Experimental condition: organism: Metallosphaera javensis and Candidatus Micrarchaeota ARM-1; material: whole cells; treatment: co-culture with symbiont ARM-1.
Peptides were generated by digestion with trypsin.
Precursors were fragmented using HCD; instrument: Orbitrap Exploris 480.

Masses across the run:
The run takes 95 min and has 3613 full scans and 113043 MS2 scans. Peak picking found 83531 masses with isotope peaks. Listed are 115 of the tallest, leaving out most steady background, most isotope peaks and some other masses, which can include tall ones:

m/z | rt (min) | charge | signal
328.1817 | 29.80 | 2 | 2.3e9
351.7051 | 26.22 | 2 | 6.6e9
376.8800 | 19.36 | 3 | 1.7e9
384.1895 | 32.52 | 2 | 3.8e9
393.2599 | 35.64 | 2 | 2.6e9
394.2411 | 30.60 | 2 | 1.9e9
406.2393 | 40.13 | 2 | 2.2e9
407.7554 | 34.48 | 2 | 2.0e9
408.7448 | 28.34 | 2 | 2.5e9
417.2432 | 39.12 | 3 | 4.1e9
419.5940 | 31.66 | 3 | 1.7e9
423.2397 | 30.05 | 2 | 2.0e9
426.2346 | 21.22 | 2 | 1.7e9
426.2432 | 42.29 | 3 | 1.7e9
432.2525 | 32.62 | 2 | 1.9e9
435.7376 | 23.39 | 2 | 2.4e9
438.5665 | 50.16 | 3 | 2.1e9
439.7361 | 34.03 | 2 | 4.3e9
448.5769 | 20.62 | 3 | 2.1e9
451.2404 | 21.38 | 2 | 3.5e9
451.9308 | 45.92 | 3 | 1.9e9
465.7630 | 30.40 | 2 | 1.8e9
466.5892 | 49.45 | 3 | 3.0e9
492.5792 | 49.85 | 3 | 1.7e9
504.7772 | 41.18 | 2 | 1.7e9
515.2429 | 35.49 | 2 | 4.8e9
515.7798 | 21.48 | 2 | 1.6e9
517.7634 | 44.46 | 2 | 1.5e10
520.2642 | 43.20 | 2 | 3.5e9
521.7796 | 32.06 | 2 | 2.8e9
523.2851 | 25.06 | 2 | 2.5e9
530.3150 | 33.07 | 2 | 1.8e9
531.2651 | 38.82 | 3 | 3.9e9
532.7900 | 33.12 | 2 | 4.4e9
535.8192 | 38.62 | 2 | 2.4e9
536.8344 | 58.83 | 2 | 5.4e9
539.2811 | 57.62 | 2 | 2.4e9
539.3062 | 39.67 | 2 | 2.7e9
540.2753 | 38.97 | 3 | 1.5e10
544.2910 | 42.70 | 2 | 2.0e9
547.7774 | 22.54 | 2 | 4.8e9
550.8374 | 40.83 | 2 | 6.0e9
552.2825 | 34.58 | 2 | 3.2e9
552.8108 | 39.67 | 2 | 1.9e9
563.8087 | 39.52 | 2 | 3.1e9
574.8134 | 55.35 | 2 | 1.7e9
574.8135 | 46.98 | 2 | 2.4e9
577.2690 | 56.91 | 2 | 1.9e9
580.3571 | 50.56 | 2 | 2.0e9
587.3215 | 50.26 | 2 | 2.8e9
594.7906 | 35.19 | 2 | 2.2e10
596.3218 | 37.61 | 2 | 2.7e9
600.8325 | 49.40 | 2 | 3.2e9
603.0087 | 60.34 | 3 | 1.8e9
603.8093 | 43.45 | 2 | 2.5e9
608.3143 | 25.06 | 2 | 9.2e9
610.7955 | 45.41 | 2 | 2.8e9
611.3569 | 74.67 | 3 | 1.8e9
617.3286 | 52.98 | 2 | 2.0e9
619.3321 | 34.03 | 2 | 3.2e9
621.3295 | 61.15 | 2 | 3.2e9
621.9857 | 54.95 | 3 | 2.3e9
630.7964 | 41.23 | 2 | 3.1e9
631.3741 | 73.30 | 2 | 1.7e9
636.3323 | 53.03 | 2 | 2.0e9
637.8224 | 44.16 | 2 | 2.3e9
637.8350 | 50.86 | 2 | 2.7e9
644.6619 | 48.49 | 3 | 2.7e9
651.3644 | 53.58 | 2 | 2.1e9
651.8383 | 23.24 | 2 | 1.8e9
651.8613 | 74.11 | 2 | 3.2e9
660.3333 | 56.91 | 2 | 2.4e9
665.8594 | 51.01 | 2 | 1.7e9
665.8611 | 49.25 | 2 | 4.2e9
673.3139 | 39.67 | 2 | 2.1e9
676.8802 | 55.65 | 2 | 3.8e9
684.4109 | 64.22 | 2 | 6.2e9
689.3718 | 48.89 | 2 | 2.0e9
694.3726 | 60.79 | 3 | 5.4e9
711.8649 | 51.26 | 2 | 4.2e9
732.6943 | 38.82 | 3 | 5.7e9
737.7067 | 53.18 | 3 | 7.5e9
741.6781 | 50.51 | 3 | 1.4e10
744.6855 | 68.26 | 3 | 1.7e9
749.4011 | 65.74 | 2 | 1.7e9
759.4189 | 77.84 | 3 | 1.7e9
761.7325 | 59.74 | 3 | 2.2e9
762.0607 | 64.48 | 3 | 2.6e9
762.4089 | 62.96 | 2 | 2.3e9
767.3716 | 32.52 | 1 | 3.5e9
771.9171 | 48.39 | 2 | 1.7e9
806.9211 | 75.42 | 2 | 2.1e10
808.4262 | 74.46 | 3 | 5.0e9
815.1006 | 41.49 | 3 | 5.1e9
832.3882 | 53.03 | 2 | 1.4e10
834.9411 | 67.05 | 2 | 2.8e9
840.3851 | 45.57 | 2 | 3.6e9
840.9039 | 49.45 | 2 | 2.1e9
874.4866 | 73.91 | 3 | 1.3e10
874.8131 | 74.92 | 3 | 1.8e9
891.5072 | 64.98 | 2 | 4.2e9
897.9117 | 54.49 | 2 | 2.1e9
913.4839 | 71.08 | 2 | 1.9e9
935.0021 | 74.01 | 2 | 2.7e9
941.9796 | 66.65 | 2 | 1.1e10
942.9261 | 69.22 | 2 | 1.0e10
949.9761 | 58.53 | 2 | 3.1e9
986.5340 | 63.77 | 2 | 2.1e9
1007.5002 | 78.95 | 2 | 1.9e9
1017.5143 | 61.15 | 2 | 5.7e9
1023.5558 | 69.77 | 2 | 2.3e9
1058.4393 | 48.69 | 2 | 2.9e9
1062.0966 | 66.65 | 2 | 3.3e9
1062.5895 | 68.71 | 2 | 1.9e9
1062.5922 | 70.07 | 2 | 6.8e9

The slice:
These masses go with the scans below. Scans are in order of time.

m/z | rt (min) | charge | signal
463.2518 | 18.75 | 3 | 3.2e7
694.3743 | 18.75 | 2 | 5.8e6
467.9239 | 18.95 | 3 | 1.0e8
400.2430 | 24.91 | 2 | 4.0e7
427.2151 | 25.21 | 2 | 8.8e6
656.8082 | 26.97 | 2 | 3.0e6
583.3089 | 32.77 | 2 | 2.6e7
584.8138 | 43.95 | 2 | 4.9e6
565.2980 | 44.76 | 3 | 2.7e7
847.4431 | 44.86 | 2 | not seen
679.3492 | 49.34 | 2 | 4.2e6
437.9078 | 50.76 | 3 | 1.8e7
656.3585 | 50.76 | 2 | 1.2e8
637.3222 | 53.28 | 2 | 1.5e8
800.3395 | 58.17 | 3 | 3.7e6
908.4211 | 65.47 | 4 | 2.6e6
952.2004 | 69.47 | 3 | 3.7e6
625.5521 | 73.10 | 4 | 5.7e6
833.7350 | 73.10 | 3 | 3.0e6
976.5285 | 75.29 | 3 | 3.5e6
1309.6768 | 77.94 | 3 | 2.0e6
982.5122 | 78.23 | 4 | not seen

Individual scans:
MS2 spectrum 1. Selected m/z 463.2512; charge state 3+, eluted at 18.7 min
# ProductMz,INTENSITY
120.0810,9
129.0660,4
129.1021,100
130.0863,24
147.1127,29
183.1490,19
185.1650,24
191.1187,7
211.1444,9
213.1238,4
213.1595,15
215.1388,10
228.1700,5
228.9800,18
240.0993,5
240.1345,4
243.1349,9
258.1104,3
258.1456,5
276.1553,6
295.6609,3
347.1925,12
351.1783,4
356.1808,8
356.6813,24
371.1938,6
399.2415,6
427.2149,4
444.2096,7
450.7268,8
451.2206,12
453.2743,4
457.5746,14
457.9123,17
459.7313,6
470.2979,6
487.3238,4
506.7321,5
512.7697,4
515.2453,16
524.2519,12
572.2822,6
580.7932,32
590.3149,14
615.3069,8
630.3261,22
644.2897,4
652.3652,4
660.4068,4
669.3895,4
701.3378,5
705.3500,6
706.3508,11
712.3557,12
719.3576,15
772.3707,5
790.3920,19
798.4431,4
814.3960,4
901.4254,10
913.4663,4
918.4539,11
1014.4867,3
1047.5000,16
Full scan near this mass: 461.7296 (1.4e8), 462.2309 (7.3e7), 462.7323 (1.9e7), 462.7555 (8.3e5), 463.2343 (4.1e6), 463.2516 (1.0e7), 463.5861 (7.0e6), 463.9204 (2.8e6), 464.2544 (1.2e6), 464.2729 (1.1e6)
Peak identities: y1 +K 147.1127; y2 +E 276.1553; y3 +A 347.1925; y5 +KD 590.3149; y5²⁺ 295.6609; y6 +E 719.3576; y7 +A 790.3920; y8 +Q 918.4539; y8²⁺ 459.7313; y9 +E 1047.5000; y9²⁺ 524.2519; y10²⁺ +L 580.7932; y11²⁺ +V 630.3261; b2 +KV 228.1700; b4 +LE 470.2979; b6 +QA 669.3895; b7 +E 798.4431; y1-H2O 129.1021; y1-NH3 130.0863; y2-H2O 258.1456; y4-H2O 444.2096; y6-H2O²⁺ 351.1783; y8-NH3 901.4254; y8-H2O²⁺ 450.7268; y8-NH3²⁺ 451.2206; y9-H2O²⁺ 515.2453; y10-NH3²⁺ 572.2822; b2-NH3 211.1444; b4-NH3 453.2743; b6-NH3 652.3652; b9-NH3²⁺ 512.7697; precursor-NH3³⁺ 457.5746; int. VL-CO 185.1650; int. VL 213.1595; int. LE-CO 215.1388; int. EQ-H2O 240.0993; int. LE 243.1349; int. EQ 258.1104; int. LEQ 371.1938; precursor-NH3³⁺ 13C 457.9123
Candidate peptides: {"KVLEQAEKDAEK": "confident"}

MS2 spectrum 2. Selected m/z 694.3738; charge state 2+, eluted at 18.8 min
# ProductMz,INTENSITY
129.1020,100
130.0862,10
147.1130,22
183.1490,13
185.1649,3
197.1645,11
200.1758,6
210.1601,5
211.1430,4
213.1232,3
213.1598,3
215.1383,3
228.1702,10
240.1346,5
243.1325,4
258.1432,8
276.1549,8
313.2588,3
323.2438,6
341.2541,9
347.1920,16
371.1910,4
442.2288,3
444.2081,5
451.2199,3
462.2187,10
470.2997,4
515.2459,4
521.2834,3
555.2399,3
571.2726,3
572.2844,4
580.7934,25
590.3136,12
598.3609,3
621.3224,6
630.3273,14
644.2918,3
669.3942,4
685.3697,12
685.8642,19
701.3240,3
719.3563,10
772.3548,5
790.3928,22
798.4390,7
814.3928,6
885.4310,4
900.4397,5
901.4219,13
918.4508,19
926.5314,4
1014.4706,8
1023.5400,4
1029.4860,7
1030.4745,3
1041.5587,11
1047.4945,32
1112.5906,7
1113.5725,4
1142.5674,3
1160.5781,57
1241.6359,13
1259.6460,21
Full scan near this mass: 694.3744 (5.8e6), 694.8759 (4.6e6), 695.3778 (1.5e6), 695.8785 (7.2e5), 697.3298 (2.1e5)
The same neutral mass as scan 1, in a different charge state and at about the same time. Shared peaks include that scan's y3, y5, y6, y7, y8, y9, y10²⁺ and y11²⁺.
Peak identities: y1 +K 147.1130; y2 +E 276.1549; y3 +A 347.1920; y4 +D 462.2187; y5 +K 590.3136; y6 +E 719.3563; y7 +A 790.3928; y8 +Q 918.4508; y9 +E 1047.4945; y10 +L 1160.5781; y10²⁺ 580.7934; y11 +V 1259.6460; y11²⁺ 630.3273; b2 +KV 228.1702; b3 +L 341.2541; b4 +E 470.2997; b5 +Q 598.3609; b6 +A 669.3942; b7 +E 798.4390; b8 +K 926.5314; b9 +D 1041.5587; b9²⁺ 521.2834; b10 +A 1112.5906; b11 +E 1241.6359; b11²⁺ 621.3224; y1-H2O 129.1020; y1-NH3 130.0862; y2-H2O 258.1432; y4-H2O 444.2081; y8-H2O 900.4397; y8-NH3 901.4219; y8-NH3²⁺ 451.2199; y9-H2O 1029.4860; y9-NH3 1030.4745; y9-H2O²⁺ 515.2459; y10-H2O 1142.5674; y10-NH3²⁺ 572.2844; b2-H2O 210.1601; b2-NH3 211.1430; b3-H2O 323.2438; b9-H2O 1023.5400; a2 200.1758; a3 313.2588; precursor-H2O²⁺ 685.3697; precursor-NH3²⁺ 685.8642; int. VL-CO 185.1649; int. VL 213.1598; int. LE-CO 215.1383; int. LE 243.1325; int. LEQ 371.1910; int. LEQA 442.2288
Candidate peptides: {"KVLEQAEKDAEK": "confident"}

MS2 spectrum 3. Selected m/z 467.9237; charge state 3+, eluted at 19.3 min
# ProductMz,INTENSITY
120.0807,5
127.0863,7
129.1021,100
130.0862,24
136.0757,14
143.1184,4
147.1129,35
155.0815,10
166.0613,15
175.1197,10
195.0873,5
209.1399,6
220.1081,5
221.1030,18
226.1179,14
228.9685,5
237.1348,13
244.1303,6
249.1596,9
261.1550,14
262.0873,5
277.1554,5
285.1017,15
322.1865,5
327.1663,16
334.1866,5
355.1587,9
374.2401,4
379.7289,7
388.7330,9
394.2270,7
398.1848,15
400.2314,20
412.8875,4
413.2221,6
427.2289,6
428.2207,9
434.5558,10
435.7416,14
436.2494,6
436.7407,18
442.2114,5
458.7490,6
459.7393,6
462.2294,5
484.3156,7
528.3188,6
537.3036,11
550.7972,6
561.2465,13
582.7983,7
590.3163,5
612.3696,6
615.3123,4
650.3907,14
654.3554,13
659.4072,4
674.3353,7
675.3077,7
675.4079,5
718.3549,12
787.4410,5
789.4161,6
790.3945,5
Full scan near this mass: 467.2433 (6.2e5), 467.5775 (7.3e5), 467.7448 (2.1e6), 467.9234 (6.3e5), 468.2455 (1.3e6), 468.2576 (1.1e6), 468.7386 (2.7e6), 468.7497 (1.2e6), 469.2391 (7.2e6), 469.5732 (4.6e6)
Peak identities: y1 +K 147.1129; y5 590.3163; y7 +AE 790.3945; b4 484.3156; b5 +Q 612.3696; y1-H2O 129.1021; y1-NH3 130.0862
Candidate peptides: {"K(me)VLEQAEKDAEK": "unlikely", "KVLE(me)QAEKDAEK": "unlikely"}

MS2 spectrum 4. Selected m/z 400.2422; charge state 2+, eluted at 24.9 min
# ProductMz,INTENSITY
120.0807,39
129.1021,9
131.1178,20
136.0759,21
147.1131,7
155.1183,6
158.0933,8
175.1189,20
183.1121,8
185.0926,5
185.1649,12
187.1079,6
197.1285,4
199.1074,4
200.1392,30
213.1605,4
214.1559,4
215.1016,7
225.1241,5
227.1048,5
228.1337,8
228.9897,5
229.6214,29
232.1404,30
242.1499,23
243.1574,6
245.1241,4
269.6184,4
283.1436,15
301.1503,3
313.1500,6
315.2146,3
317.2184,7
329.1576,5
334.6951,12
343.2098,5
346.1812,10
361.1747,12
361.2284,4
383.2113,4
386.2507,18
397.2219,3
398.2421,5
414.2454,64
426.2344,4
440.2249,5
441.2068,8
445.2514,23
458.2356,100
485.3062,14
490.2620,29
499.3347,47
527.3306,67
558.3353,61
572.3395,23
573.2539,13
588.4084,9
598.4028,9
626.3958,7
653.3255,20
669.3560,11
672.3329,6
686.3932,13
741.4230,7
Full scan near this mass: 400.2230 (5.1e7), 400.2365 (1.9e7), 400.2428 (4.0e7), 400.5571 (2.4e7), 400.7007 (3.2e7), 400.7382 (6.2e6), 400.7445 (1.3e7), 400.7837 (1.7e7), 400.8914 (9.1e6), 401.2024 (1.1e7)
Peak identities: y1 +R 175.1189; y3 +GN 346.1812; y4 +V 445.2514; y5 +I 558.3353; y6 +Q 686.3932; b2 +IQ 242.1499; y1-NH3 158.0933; y3-NH3 329.1576; b2-NH3 225.1241; a2 214.1559
Candidate peptides: {"IQIVGNR": "probable"}

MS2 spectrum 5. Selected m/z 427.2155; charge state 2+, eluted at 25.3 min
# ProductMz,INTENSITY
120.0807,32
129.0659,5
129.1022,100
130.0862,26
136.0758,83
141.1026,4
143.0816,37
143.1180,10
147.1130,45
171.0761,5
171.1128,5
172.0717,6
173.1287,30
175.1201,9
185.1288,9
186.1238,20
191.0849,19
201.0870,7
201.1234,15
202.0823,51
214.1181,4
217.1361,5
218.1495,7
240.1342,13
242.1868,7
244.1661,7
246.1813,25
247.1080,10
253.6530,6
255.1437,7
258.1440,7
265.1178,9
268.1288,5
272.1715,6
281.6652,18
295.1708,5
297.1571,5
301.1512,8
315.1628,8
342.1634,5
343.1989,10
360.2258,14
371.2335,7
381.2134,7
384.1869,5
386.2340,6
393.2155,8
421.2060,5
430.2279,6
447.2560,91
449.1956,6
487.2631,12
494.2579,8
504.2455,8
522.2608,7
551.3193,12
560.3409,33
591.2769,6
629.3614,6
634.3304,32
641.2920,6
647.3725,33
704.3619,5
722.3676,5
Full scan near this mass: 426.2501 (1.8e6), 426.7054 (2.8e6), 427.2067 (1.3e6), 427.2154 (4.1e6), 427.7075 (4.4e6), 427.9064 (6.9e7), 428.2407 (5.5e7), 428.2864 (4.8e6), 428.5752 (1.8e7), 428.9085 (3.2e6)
Peak identities: y1 +K 147.1130; y2 +A 218.1495; y3 +Y 381.2134; y5 +GL 551.3193; b2 +NG 172.0717; y1-H2O 129.1022; y1-NH3 130.0862; y2-NH3 201.1234; imm Y 136.0758
Candidate peptides: {"NGMGLYAK": "likely"}

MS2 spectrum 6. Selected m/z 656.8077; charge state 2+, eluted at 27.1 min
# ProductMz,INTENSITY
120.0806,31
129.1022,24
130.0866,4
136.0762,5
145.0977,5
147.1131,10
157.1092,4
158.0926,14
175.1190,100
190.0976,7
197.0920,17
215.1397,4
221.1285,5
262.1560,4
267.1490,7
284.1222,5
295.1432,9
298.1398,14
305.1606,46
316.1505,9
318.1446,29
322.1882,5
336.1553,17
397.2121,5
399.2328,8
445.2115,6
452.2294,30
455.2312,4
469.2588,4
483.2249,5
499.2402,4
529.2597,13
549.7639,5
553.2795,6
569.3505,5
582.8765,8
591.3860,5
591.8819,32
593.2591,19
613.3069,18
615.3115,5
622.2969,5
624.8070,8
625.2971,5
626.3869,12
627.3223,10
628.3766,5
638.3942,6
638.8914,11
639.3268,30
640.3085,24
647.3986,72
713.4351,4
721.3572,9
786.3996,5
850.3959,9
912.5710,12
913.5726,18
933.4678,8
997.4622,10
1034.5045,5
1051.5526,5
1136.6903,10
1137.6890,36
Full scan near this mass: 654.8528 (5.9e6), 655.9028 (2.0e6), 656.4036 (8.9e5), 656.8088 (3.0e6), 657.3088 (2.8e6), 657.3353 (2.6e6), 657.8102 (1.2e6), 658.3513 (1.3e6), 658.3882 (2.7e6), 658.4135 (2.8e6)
Peak identities: y1 +K 147.1131; y5 593.2591; y6 +K 721.3572; y7 +E 850.3959; y8 +F 997.4622; y8²⁺ 499.2402; y9²⁺ +T 549.7639; b3 +(ac)-TAT 316.1505; y1-H2O 129.1022; y1-NH3 130.0866; y5-CH4SO 529.2597; y7-CH4SO 786.3996; y8-CH4SO 933.4678; b2-H2O 197.0920; b3-H2O 298.1398; b4-H2O 445.2115; precursor-CH4SO²⁺ 624.8070; imm F 120.0806
Candidate peptides: {"(ac)-TATFEKPDM(ox)SK": "confident"}

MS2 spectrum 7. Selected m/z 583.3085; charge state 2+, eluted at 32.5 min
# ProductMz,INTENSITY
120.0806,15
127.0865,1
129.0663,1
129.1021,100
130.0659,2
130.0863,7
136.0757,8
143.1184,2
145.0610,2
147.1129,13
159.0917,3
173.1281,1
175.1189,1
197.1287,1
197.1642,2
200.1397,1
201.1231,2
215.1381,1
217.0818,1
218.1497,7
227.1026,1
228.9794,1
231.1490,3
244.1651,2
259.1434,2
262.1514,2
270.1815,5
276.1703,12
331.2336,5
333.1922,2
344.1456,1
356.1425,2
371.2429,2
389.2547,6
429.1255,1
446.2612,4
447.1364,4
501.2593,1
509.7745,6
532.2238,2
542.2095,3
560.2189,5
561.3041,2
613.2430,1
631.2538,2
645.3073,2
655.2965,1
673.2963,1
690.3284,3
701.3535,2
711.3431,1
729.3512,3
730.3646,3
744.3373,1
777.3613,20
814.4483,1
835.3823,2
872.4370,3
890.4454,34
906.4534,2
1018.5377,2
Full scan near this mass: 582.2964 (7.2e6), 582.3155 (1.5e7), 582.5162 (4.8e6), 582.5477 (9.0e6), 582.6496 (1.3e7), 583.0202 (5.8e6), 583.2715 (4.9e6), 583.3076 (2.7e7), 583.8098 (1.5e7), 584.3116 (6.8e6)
Peak identities: y1 +K 147.1129; y2 +A 218.1497; y3 +I 331.2336; y4 +D 446.2612; b7 835.3823; y1-H2O 129.1021; y1-NH3 130.0863; y2-H2O 200.1397; y2-NH3 201.1231; y8-NH3 906.4534; a2 215.1381; imm Y 136.0757
Candidate peptides: {"IEGYKEDIAK": "likely"}

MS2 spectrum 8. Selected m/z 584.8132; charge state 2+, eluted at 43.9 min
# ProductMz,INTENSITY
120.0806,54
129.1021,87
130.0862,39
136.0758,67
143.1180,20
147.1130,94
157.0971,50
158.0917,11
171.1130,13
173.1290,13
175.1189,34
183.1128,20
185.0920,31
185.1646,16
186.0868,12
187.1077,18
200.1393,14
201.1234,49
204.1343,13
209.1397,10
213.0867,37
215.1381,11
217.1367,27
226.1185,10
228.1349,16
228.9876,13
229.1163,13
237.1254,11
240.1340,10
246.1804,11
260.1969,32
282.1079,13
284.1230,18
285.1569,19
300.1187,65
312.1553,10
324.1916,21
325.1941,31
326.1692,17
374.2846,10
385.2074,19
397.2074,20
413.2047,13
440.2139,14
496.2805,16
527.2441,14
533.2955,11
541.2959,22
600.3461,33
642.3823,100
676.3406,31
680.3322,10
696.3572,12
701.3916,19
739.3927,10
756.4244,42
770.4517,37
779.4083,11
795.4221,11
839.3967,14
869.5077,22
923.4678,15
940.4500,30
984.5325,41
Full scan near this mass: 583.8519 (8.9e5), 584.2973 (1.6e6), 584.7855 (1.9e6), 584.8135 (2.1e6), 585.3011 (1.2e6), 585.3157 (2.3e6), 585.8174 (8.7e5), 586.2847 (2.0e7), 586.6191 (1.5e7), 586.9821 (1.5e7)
Peak identities: y1 +K 147.1130; y2 +V 246.1804; y6 642.3823; y7 +N 756.4244; y8 +L 869.5077; y9 +D 984.5325; y10²⁺ +P 541.2959; b2 +SP 185.0920; b3 +D 300.1187; b4 +L 413.2047; b5 +N 527.2441; y1-H2O 129.1021; y1-NH3 130.0862; y7-NH3 739.3927; b3-H2O 282.1079; a2 157.0971; a4 385.2074; int. PGE 284.1230; int. PDL 326.1692; int. PGEL 397.2074; int. PDLN 440.2139
Candidate peptides: {"SPDLNPGELVK": "confident"}

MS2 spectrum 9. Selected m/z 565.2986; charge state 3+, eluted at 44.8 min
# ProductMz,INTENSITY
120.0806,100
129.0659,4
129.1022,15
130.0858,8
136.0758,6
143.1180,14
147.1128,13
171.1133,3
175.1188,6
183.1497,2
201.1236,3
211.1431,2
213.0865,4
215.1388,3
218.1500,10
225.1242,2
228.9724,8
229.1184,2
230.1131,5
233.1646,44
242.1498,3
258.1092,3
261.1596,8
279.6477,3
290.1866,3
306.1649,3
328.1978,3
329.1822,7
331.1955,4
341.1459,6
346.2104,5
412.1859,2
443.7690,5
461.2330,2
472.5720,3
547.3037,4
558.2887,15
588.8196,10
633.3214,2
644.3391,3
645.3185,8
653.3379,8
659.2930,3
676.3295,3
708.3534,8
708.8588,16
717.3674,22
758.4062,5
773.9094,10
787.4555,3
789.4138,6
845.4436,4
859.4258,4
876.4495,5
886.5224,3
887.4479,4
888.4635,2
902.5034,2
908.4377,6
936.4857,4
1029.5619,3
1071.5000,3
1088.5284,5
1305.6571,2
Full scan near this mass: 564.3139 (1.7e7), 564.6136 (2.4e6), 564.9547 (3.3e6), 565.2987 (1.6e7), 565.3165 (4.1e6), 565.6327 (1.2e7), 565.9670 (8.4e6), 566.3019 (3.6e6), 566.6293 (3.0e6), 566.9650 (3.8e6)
Peak identities: y1 +K 147.1128; y2 +A 218.1500; y3 +Q 346.2104; y9 1029.5619; y10²⁺ +F 588.8196; y11 +E 1305.6571; y11²⁺ 653.3379; y12²⁺ +Q 717.3674; y13²⁺ +L 773.9094; b2 +FL 261.1596; y1-H2O 129.1022; y1-NH3 130.0858; y2-NH3 201.1236; y3-H2O 328.1978; y3-NH3 329.1822; y11-H2O²⁺ 644.3391; y12-NH3²⁺ 708.8588; a2 233.1646; int. QE-CO 230.1131; int. LQ 242.1498; int. QE 258.1092; imm F 120.0806
Candidate peptides: {"FLQEFKELSPEQAK": "confident"}

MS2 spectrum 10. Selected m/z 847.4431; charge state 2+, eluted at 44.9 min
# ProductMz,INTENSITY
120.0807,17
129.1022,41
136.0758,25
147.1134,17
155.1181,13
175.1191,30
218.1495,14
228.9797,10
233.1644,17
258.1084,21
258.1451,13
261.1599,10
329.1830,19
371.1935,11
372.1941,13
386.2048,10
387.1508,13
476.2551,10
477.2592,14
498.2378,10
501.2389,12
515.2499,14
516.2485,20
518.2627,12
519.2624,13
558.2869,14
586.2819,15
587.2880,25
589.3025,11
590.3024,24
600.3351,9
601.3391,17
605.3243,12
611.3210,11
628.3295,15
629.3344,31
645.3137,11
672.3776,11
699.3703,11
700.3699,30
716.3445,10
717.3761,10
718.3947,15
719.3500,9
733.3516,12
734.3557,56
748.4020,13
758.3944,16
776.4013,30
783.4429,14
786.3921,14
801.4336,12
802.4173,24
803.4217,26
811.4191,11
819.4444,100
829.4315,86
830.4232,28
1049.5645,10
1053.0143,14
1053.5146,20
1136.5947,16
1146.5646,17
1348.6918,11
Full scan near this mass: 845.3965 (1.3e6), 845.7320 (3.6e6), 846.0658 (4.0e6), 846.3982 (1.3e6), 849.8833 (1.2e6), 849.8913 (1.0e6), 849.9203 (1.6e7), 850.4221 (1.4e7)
The same neutral mass as scan 9, in a different charge state and at about the same time. The peaks in common include scan 9's b2, y1, y2 and y12²⁺.
Peak identities: y1 +K 147.1134; y2 +A 218.1495; y12²⁺ 717.3761; b2 +FL 261.1599; b4 +QE 518.2627; b11 1348.6918; y1-H2O 129.1022; y3-NH3 329.1830; b3-NH3 372.1941; b4-NH3 501.2389; b6-NH3 776.4013; a2 233.1644; imm F 120.0807
Candidate peptides: {"FLQEFKELSPEQAK": "probable"}

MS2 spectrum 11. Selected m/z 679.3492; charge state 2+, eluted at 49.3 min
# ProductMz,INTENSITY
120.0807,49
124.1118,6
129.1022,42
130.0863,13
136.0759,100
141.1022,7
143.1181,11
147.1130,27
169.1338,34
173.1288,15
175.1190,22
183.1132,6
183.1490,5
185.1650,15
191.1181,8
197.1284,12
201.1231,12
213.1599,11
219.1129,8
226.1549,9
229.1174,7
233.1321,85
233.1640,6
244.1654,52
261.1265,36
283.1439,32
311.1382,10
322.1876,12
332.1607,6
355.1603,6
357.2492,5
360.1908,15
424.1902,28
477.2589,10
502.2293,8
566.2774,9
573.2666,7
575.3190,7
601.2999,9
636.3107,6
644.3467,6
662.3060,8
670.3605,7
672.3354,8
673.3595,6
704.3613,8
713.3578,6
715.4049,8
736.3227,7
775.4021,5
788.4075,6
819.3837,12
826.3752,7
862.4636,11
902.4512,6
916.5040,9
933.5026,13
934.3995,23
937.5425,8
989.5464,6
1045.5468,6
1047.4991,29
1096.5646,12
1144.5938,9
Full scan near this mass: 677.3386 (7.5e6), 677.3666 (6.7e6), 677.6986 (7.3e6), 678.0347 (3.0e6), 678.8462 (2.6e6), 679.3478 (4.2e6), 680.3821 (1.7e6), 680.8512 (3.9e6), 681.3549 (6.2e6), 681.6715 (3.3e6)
Peak identities: y1 +K 147.1130; y2 +P 244.1654; y7 715.4049; y8 +F 862.4636; y9 +A 933.5026; y10 +Y 1096.5646; b2 +M(ox)L 261.1265; b3 +Y 424.1902; y1-H2O 129.1022; y1-NH3 130.0863; y2-H2O 226.1549; b2-CH4SO 197.1284; b3-CH4SO 360.1908; a2 233.1321; int. TV-CO 173.1288; int. TV-H2O 183.1132; int. AF-CO 191.1181; int. TV 201.1231; int. AF 219.1129; imm F 120.0807; imm Y 136.0759
Candidate peptides: {"M(ox)LYAFAEATVPK isolated at M+1": "confident"}

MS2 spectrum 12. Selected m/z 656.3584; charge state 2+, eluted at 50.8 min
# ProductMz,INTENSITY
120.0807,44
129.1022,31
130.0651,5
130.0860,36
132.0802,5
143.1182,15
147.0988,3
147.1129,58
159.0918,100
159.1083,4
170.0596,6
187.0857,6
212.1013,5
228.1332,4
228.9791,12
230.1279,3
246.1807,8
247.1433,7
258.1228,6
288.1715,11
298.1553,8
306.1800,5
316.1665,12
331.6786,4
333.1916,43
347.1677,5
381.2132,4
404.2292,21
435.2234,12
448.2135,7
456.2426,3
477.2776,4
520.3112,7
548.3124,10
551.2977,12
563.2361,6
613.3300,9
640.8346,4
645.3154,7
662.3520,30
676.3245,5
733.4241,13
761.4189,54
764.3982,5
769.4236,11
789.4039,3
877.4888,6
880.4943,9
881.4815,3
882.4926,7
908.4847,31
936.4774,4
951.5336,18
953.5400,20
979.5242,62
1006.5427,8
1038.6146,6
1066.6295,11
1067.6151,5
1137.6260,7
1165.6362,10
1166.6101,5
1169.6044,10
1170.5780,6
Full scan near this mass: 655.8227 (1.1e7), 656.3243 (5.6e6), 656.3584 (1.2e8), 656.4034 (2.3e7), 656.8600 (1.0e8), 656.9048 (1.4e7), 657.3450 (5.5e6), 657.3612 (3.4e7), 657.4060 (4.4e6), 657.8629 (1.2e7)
Peak identities: y1 +K 147.1129; y2 +W 333.1916; y3 +A 404.2292; y4 +F 551.2977; y7 +INV 877.4888; y8 +E 1006.5427; y9 +Y 1169.6044; b2 +K(me)Y 306.1800; b3 +E 435.2234; b4 +I 548.3124; b5 +N 662.3520; b5²⁺ 331.6786; b6 +V 761.4189; b6²⁺ 381.2132; b7 +F 908.4847; b8 +A 979.5242; y1-H2O 129.1022; y1-NH3 130.0860; y2-NH3 316.1665; b2-H2O 288.1715; a4 520.3112; a6 733.4241; a7 880.4943; a8 951.5336; int. IN 228.1332; int. AW-CO 230.1279; int. VF 247.1433; int. AW 258.1228; int. EINV 456.2426; imm F 120.0807; imm W 159.0918
Candidate peptides: {"K(me)YEINVFAWK": "probable"}

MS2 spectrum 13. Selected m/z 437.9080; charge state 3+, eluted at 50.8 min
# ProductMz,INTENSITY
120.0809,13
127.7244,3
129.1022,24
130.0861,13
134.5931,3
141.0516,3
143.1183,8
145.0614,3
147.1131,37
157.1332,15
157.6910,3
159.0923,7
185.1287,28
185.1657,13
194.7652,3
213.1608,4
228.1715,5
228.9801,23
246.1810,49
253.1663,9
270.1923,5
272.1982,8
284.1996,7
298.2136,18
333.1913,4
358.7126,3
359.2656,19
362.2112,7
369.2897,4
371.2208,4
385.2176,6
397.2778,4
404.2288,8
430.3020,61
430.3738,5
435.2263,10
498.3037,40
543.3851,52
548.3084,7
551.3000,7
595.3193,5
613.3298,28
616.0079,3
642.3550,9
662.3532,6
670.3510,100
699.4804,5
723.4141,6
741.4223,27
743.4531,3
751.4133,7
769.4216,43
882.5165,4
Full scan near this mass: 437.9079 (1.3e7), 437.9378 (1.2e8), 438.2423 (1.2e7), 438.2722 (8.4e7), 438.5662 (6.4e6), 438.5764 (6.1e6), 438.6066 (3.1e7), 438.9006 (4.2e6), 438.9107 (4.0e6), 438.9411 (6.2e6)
Peak identities: y1 +K 147.1131; y2 +W 333.1913; y3 +A 404.2288; y4 +F 551.3000; b3 +K(me)YE 435.2263; b4 +I 548.3084; b5 +N 662.3532; y1-H2O 129.1022; y1-NH3 130.0861; imm F 120.0809; imm W 159.0923
Candidate peptides: {"K(me)YEINVFAWK": "unlikely"}

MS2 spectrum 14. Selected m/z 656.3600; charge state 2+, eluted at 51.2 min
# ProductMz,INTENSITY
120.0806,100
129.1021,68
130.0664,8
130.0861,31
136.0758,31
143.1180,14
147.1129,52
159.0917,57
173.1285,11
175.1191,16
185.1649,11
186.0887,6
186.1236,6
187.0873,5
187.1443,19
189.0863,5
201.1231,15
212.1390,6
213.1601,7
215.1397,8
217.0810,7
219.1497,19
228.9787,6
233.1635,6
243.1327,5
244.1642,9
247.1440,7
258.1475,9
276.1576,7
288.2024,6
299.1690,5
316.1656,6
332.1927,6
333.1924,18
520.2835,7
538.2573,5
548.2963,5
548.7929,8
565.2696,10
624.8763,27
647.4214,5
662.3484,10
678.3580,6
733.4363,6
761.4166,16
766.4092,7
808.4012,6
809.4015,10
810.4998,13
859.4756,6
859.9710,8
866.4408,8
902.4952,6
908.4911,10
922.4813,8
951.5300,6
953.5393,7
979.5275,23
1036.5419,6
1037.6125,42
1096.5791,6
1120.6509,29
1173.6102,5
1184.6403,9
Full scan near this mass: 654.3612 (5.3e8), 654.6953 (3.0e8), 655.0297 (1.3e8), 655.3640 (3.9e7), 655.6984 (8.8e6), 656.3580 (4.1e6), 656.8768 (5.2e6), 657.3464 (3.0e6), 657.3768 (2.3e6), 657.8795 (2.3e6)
The same precursor as scan 12 and at about the same time. The peaks in common include scan 12's b5, b6, b7, b8, y1 and y2.
Peak identities: y1 +K 147.1129; y2 +W 333.1924; b5 662.3484; b6 +V 761.4166; b7 +F 908.4911; b8 +A 979.5275; y1-H2O 129.1021; y1-NH3 130.0861; y2-NH3 316.1656; a8 951.5300; imm F 120.0806; imm Y 136.0758; imm W 159.0917
Candidate peptides: {"K(me)YEINVFAWK": "probable"}

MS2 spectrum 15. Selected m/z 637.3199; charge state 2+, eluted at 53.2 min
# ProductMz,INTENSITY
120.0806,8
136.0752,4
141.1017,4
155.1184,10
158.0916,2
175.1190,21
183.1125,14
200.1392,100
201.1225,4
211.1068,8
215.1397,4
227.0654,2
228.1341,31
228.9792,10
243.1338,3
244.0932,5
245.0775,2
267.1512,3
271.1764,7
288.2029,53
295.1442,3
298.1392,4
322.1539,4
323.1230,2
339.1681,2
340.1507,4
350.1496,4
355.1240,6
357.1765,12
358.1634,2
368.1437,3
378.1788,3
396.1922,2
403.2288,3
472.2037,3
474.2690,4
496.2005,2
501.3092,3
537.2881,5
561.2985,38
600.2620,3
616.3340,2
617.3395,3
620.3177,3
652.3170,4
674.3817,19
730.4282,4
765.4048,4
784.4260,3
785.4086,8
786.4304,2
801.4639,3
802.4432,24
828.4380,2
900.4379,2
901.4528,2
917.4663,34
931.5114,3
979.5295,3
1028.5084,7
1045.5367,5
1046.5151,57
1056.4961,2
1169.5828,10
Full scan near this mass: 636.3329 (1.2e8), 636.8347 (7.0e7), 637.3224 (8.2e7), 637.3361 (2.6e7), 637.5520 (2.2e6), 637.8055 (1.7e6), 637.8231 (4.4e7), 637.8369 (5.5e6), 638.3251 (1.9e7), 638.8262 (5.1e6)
Peak identities: y1 +R 175.1190; y2 +L 288.2029; y3 +D 403.2288; y4 +A 474.2690; y5 +S 561.2985; y6 +I 674.3817; y7 +Q 802.4432; y8 +D 917.4663; y9 +E 1046.5151; b2 +NL 228.1341; b3 +E 357.1765; b4 +D 472.2037; b5 +Q 600.2620; y1-NH3 158.0916; y2-NH3 271.1764; y7-H2O 784.4260; y7-NH3 785.4086; y8-NH3 900.4379; y9-H2O 1028.5084; b2-NH3 211.1068; b3-H2O 339.1681; b3-NH3 340.1507; a2 200.1392; int. IS-H2O 183.1125; int. IS 201.1225; int. LE-CO 215.1397; int. ED-H2O 227.0654; int. LE 243.1338; int. DQ 244.0932; int. ED 245.0775; int. LED 358.1634
Candidate peptides: {"NLEDQISADLR": "confident"}

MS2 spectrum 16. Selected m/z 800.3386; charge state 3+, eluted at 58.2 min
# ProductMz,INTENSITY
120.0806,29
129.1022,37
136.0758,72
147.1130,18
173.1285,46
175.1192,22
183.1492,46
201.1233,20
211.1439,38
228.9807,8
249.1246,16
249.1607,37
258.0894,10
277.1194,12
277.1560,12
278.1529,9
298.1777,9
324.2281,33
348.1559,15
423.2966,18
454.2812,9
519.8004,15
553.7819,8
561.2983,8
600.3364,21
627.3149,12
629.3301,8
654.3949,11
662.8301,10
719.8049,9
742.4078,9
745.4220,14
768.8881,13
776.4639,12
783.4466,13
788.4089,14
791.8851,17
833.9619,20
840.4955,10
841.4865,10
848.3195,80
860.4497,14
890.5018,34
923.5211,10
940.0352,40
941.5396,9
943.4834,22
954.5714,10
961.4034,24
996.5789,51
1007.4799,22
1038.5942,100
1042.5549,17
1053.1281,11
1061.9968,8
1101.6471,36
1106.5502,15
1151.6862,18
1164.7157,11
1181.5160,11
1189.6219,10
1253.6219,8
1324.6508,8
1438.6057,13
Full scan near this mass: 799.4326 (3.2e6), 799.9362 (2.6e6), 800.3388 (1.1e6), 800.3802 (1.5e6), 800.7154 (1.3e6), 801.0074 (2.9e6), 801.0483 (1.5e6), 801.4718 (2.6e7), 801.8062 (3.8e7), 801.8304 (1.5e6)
Peak identities: y1 +K 147.1130; y2 +M 278.1529; y9 1181.5160; y11 +PC(cam) 1438.6057; y11²⁺ 719.8049; b7 848.3195; b8 +I 961.4034; y1-H2O 129.1022; imm F 120.0806; imm Y 136.0758
Candidate peptides: {"TREDC(cam)ADIPC(cam)SDYYFLDMK": "probable"}

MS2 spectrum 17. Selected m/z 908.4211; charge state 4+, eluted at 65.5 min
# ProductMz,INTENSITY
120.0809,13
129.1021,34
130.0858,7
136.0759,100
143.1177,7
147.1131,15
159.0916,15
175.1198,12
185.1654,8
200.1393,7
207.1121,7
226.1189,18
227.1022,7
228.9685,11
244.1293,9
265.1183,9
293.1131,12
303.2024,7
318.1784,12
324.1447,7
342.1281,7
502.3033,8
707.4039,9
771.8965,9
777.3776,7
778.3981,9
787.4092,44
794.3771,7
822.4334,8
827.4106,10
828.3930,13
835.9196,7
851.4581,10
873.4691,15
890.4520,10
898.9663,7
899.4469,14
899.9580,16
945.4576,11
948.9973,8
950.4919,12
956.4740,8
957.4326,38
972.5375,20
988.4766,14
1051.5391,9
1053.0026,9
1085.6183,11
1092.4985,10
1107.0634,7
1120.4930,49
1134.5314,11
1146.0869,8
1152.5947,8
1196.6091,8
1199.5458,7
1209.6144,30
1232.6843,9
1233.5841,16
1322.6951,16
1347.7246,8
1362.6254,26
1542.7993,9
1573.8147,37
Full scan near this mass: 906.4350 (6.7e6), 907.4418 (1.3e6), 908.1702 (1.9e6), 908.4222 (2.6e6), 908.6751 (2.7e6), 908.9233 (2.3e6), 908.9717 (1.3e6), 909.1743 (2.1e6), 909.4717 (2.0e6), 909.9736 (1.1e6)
Peak identities: y1 +K 147.1131; y3 +GV 303.2024; y6 +FKE 707.4039; y7 +D 822.4334; y8 +Q 950.4919; y9 +T 1051.5391; y10 +T 1152.5947; y11 +G 1209.6144; y12 +L 1322.6951; y14 +GY 1542.7993; y14²⁺ 771.8965; y15²⁺ +Q 835.9196; y21³⁺ 794.3771; b9 1134.5314; y1-H2O 129.1021; y1-NH3 130.0858; y15-NH3²⁺ 827.4106; imm F 120.0809; imm Y 136.0759
Candidate peptides: {"ALYHDLEEYLEYESAMQGYLGTTQDFKEGVK isolated at M+3": "possible", "ALYHDLEEYLEYESAMQ(deam)GYLGTTQDFKEGVK isolated at M+2": "unlikely"}

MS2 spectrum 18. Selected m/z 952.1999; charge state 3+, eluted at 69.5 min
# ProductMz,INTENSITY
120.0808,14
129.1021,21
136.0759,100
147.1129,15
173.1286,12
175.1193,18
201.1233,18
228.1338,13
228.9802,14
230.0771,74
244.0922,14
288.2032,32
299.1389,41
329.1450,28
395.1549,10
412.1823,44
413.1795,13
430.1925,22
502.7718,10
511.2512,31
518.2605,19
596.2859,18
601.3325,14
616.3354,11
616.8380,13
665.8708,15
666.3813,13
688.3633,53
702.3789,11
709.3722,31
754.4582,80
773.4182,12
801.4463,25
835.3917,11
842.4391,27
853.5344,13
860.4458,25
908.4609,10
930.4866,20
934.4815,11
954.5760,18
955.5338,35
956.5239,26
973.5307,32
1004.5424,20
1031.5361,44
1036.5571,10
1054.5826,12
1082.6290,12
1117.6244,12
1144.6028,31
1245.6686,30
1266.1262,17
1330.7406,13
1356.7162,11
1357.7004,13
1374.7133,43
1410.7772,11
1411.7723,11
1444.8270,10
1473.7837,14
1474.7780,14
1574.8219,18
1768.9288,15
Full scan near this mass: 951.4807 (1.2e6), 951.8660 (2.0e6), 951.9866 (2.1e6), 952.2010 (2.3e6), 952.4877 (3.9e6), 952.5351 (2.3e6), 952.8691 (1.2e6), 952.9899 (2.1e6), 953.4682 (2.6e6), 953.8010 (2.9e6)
Peak identities: y1 +R 175.1193; y2 +L 288.2032; y6 754.4582; y7 +V 853.5344; y8 +T 954.5760; y9 +Q 1082.6290; y12 +AEQ 1410.7772; b9 1004.5424; b9²⁺ 502.7718; b10 +I 1117.6244; b11²⁺ +N 616.3354; b12 +V 1330.7406; b12²⁺ 665.8708; imm F 120.0808; b11²⁺ 13C 616.8380; y12 13C 1411.7723
Candidate peptides: {"FLTSKAEQVINVIAEQQTVPQIQLR isolated at M+1": "probable"}

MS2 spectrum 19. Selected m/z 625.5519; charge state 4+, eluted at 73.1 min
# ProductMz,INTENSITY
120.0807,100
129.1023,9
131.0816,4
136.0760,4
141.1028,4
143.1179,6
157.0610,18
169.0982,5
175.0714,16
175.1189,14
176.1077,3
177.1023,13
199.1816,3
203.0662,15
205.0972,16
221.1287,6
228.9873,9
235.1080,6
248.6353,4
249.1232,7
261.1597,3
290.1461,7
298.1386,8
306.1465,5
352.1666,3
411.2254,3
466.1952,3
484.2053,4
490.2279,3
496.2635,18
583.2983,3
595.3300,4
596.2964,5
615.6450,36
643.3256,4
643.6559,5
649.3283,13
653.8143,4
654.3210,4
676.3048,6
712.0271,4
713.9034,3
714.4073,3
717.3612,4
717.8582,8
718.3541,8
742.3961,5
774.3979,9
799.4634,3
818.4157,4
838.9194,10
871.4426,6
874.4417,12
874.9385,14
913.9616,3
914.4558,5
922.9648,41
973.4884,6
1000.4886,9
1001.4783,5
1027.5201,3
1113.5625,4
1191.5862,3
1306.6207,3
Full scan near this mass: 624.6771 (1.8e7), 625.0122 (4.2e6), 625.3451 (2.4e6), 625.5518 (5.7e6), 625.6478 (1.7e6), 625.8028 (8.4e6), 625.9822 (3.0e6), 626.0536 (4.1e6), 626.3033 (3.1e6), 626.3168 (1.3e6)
Peak identities: y1 +R 175.1189; y6 818.4157; y9 +EMI 1191.5862; y9²⁺ 596.2964; y10 +D 1306.6207; y10²⁺ 653.8143; y11²⁺ +K 717.8582; y12²⁺ +L 774.3979; y13²⁺ +E 838.9194; y14²⁺ +A 874.4417; y14³⁺ 583.2983; y15²⁺ +P 922.9648; y15³⁺ 615.6450; y16²⁺ +T 973.4884; y16³⁺ 649.3283; y18³⁺ +GF 717.3612; b2 +SD 203.0662; y15-H2O²⁺ 913.9616; a2 175.0714; int. PA-CO 141.1028; int. PA 169.0982; int. FG-CO 177.1023; int. FG 205.0972; int. FT-CO 221.1287; int. FT 249.1232; int. PAE 298.1386; int. GFT 306.1465; int. FGF 352.1666; int. PAEL 411.2254; imm F 120.0807; y10²⁺ 13C 654.3210; y11²⁺ 13C 718.3541; y14²⁺ 13C 874.9385; y15-H2O²⁺ 13C 914.4558
Candidate peptides: {"SDFGFTPAELKDEMIKWAEER": "confident"}

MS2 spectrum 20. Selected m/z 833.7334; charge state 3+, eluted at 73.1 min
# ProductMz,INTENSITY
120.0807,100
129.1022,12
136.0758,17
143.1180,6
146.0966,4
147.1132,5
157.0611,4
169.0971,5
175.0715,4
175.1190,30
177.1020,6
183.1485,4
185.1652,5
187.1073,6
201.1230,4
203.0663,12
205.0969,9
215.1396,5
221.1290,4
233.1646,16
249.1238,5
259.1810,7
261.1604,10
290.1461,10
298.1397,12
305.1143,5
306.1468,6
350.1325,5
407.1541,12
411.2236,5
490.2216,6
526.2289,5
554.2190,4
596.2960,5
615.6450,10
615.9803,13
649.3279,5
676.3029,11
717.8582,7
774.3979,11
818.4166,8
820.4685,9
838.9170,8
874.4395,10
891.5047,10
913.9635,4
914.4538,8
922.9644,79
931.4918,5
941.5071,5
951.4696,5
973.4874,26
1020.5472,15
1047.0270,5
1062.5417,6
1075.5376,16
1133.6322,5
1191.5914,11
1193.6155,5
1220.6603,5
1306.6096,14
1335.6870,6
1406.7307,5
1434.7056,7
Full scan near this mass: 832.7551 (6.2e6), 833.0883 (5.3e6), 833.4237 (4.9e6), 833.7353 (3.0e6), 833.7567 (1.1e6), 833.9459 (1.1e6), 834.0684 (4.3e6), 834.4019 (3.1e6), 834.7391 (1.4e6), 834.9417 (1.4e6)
The same neutral mass as scan 19, at another charge and at about the same time. Shared peaks include that scan's y9²⁺, y10, y11²⁺, y12²⁺, y13²⁺, y14²⁺, y15²⁺ and y16²⁺.
Peak identities: y1 +R 175.1190; y6 818.4166; y7 +I 931.4918; y8 +M 1062.5417; y9 +E 1191.5914; y9²⁺ 596.2960; y10 +D 1306.6096; y11 +K 1434.7056; y11²⁺ 717.8582; y12²⁺ +L 774.3979; y13²⁺ +E 838.9170; y14²⁺ +A 874.4395; y15²⁺ +P 922.9644; y16²⁺ +T 973.4874; y17²⁺ +F 1047.0270; y18²⁺ +G 1075.5376; b2 +SD 203.0663; b3 +F 350.1325; b4 +G 407.1541; b5 +F 554.2190; y15-H2O²⁺ 913.9635; y15-NH3²⁺ 914.4538; a2 175.0715; a5 526.2289; int. PA 169.0971; int. FG-CO 177.1020; int. FG 205.0969; int. FT-CO 221.1290; int. FT 249.1238; int. PAE 298.1397; int. GFT 306.1468; int. PAEL 411.2236; imm F 120.0807
Candidate peptides: {"SDFGFTPAELKDEMIKWAEER": "confident"}

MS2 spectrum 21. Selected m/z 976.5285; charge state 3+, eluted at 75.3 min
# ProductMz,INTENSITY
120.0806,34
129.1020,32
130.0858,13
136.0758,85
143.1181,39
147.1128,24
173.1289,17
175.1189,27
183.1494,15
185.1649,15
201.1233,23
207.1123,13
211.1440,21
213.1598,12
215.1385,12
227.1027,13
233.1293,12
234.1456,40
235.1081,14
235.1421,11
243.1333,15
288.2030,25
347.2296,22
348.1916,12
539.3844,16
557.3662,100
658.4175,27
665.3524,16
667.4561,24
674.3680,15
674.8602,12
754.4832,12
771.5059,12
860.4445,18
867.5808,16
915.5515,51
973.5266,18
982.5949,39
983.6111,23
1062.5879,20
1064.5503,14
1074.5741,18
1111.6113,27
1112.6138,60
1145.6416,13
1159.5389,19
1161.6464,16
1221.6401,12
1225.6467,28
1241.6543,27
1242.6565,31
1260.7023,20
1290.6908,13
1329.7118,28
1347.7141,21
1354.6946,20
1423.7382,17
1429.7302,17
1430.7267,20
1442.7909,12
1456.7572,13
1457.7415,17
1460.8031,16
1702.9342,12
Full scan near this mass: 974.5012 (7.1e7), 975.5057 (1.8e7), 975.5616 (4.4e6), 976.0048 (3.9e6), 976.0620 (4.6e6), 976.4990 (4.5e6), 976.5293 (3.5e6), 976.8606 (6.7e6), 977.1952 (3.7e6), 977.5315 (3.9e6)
Peak identities: y1 +K 147.1128; y2 +S 234.1456; y3 +L 347.2296; y5 +PL 557.3662; y6 +T 658.4175; y7 +L 771.5059; y9 +GS 915.5515; y10 +M(ox) 1062.5879; y11 +Y 1225.6467; y12 +E 1354.6946; b5 539.3844; b6 +Q 667.4561; b7 +S 754.4832; b8 +I 867.5808; b9 +D 982.5949; b10 +Y 1145.6416; b11 +D 1260.7023; b12 +S 1347.7141; b12²⁺ 674.3680; b13 +L 1460.8031; b15 +LE 1702.9342; y1-H2O 129.1020; y1-NH3 130.0858; y11-CH4SO 1161.6464; y12-CH4SO 1290.6908; b11-H2O 1242.6565; b12-H2O 1329.7118; b12-H2O²⁺ 665.3524; b13-H2O 1442.7909; int. SI-CO 173.1289; int. PL-CO 183.1494; int. VL-CO 185.1649; int. SI 201.1233; int. PL 211.1440; int. VL 213.1598; int. LT 215.1385; int. LE 243.1333; imm Y 136.0758
Candidate peptides: {"AIK(me)VLQSIDYDSLLEYM(ox)GSLTPLLSK": "probable"}

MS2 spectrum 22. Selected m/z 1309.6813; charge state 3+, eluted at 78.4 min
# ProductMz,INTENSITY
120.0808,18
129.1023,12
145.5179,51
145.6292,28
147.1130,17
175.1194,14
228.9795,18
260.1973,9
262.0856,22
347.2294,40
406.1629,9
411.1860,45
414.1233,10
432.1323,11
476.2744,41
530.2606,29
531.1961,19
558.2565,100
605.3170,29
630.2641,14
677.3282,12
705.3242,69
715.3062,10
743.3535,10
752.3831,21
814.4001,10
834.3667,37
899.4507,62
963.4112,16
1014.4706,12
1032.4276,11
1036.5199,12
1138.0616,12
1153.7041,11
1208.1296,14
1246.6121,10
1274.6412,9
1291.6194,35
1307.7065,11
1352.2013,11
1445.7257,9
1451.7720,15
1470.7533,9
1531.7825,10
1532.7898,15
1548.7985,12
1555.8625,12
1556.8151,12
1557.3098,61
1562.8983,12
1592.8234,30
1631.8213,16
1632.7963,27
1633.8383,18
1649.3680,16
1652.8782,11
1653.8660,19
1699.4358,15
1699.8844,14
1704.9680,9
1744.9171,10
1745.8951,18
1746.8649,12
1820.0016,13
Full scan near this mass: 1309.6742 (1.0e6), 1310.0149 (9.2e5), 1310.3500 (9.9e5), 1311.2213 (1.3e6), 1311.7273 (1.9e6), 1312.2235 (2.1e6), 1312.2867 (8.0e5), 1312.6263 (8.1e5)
Peak identities: y1 +R 175.1194; y11 1153.7041; y26²⁺ 1352.2013; y30²⁺ 1557.3098; y31²⁺ +A 1592.8234; y32²⁺ +L 1649.3680; y14-NH3 1451.7720; y30-NH3²⁺ 1548.7985; imm F 120.0808
Candidate peptides: {"GGDAEVVLAPDVVGVFSHEALGHLSEADLAINGILGNLR isolated at M+2": "possible"}

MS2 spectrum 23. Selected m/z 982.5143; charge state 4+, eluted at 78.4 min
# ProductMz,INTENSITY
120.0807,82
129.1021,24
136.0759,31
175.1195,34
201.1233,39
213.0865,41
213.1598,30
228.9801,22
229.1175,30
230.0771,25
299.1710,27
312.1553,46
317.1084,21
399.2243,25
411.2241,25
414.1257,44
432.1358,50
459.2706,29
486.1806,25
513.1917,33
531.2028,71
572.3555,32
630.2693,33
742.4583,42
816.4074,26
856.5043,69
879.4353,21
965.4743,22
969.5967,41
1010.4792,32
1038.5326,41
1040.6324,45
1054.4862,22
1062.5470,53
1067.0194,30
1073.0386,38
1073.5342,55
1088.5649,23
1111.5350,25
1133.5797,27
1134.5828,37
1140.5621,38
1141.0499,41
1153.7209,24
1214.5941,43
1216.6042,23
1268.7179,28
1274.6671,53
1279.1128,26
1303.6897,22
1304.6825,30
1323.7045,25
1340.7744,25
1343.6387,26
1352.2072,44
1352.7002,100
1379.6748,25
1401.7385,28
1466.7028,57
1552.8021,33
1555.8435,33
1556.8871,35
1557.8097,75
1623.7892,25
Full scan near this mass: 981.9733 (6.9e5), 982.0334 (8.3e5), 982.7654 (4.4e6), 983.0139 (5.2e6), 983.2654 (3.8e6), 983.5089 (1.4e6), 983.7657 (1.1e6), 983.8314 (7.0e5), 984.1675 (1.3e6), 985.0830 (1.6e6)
Peak identities: y1 +R 175.1195; y4 +GNL 459.2706; y5 +L 572.3555; y7 +GI 742.4583; y8 +N 856.5043; y9 +I 969.5967; y10 +A 1040.6324; y11 +L 1153.7209; y12 +D 1268.7179; y15 +SEA 1555.8435; y25²⁺ 1323.7045; y26²⁺ +G 1352.2072; y27²⁺ +V 1401.7385; y30³⁺ +PDV 1038.5326; b3 +GGD 230.0771; int. AIN 299.1710; int. PDV 312.1553; int. AEVV 399.2243; int. PDVV 411.2241; imm F 120.0807; y26²⁺ 13C 1352.7002
Candidate peptides: {"GGDAEVVLAPDVVGVFSHEALGHLSEADLAINGILGNLR isolated at M+2": "probable"}

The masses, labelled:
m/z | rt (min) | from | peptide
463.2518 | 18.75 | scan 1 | KVLEQAEKDAEK
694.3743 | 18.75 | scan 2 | KVLEQAEKDAEK
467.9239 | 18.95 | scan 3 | K(me)VLEQAEKDAEK (only a guess)
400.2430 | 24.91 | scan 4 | IQIVGNR
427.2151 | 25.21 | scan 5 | NGMGLYAK (uncertain)
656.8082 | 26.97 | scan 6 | (ac)-TATFEKPDM(ox)SK
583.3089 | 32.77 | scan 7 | IEGYKEDIAK (uncertain)
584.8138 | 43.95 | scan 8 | SPDLNPGELVK
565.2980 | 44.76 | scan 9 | FLQEFKELSPEQAK
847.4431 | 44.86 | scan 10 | FLQEFKELSPEQAK
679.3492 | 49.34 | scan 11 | M(ox)LYAFAEATVPK isolated at M+1
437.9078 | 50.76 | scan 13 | K(me)YEINVFAWK (only a guess)
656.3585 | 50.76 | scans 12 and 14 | K(me)YEINVFAWK
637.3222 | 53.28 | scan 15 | NLEDQISADLR
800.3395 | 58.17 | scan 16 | TREDC(cam)ADIPC(cam)SDYYFLDMK
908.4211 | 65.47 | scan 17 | ALYHDLEEYLEYESAMQGYLGTTQDFKEGVK isolated at M+3 (uncertain)
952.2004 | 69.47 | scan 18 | FLTSKAEQVINVIAEQQTVPQIQLR isolated at M+1
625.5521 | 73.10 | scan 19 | SDFGFTPAELKDEMIKWAEER
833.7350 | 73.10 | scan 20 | SDFGFTPAELKDEMIKWAEER
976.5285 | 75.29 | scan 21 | AIK(me)VLQSIDYDSLLEYM(ox)GSLTPLLSK
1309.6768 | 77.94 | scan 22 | GGDAEVVLAPDVVGVFSHEALGHLSEADLAINGILGNLR isolated at M+2 (uncertain)
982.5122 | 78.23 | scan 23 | GGDAEVVLAPDVVGVFSHEALGHLSEADLAINGILGNLR isolated at M+2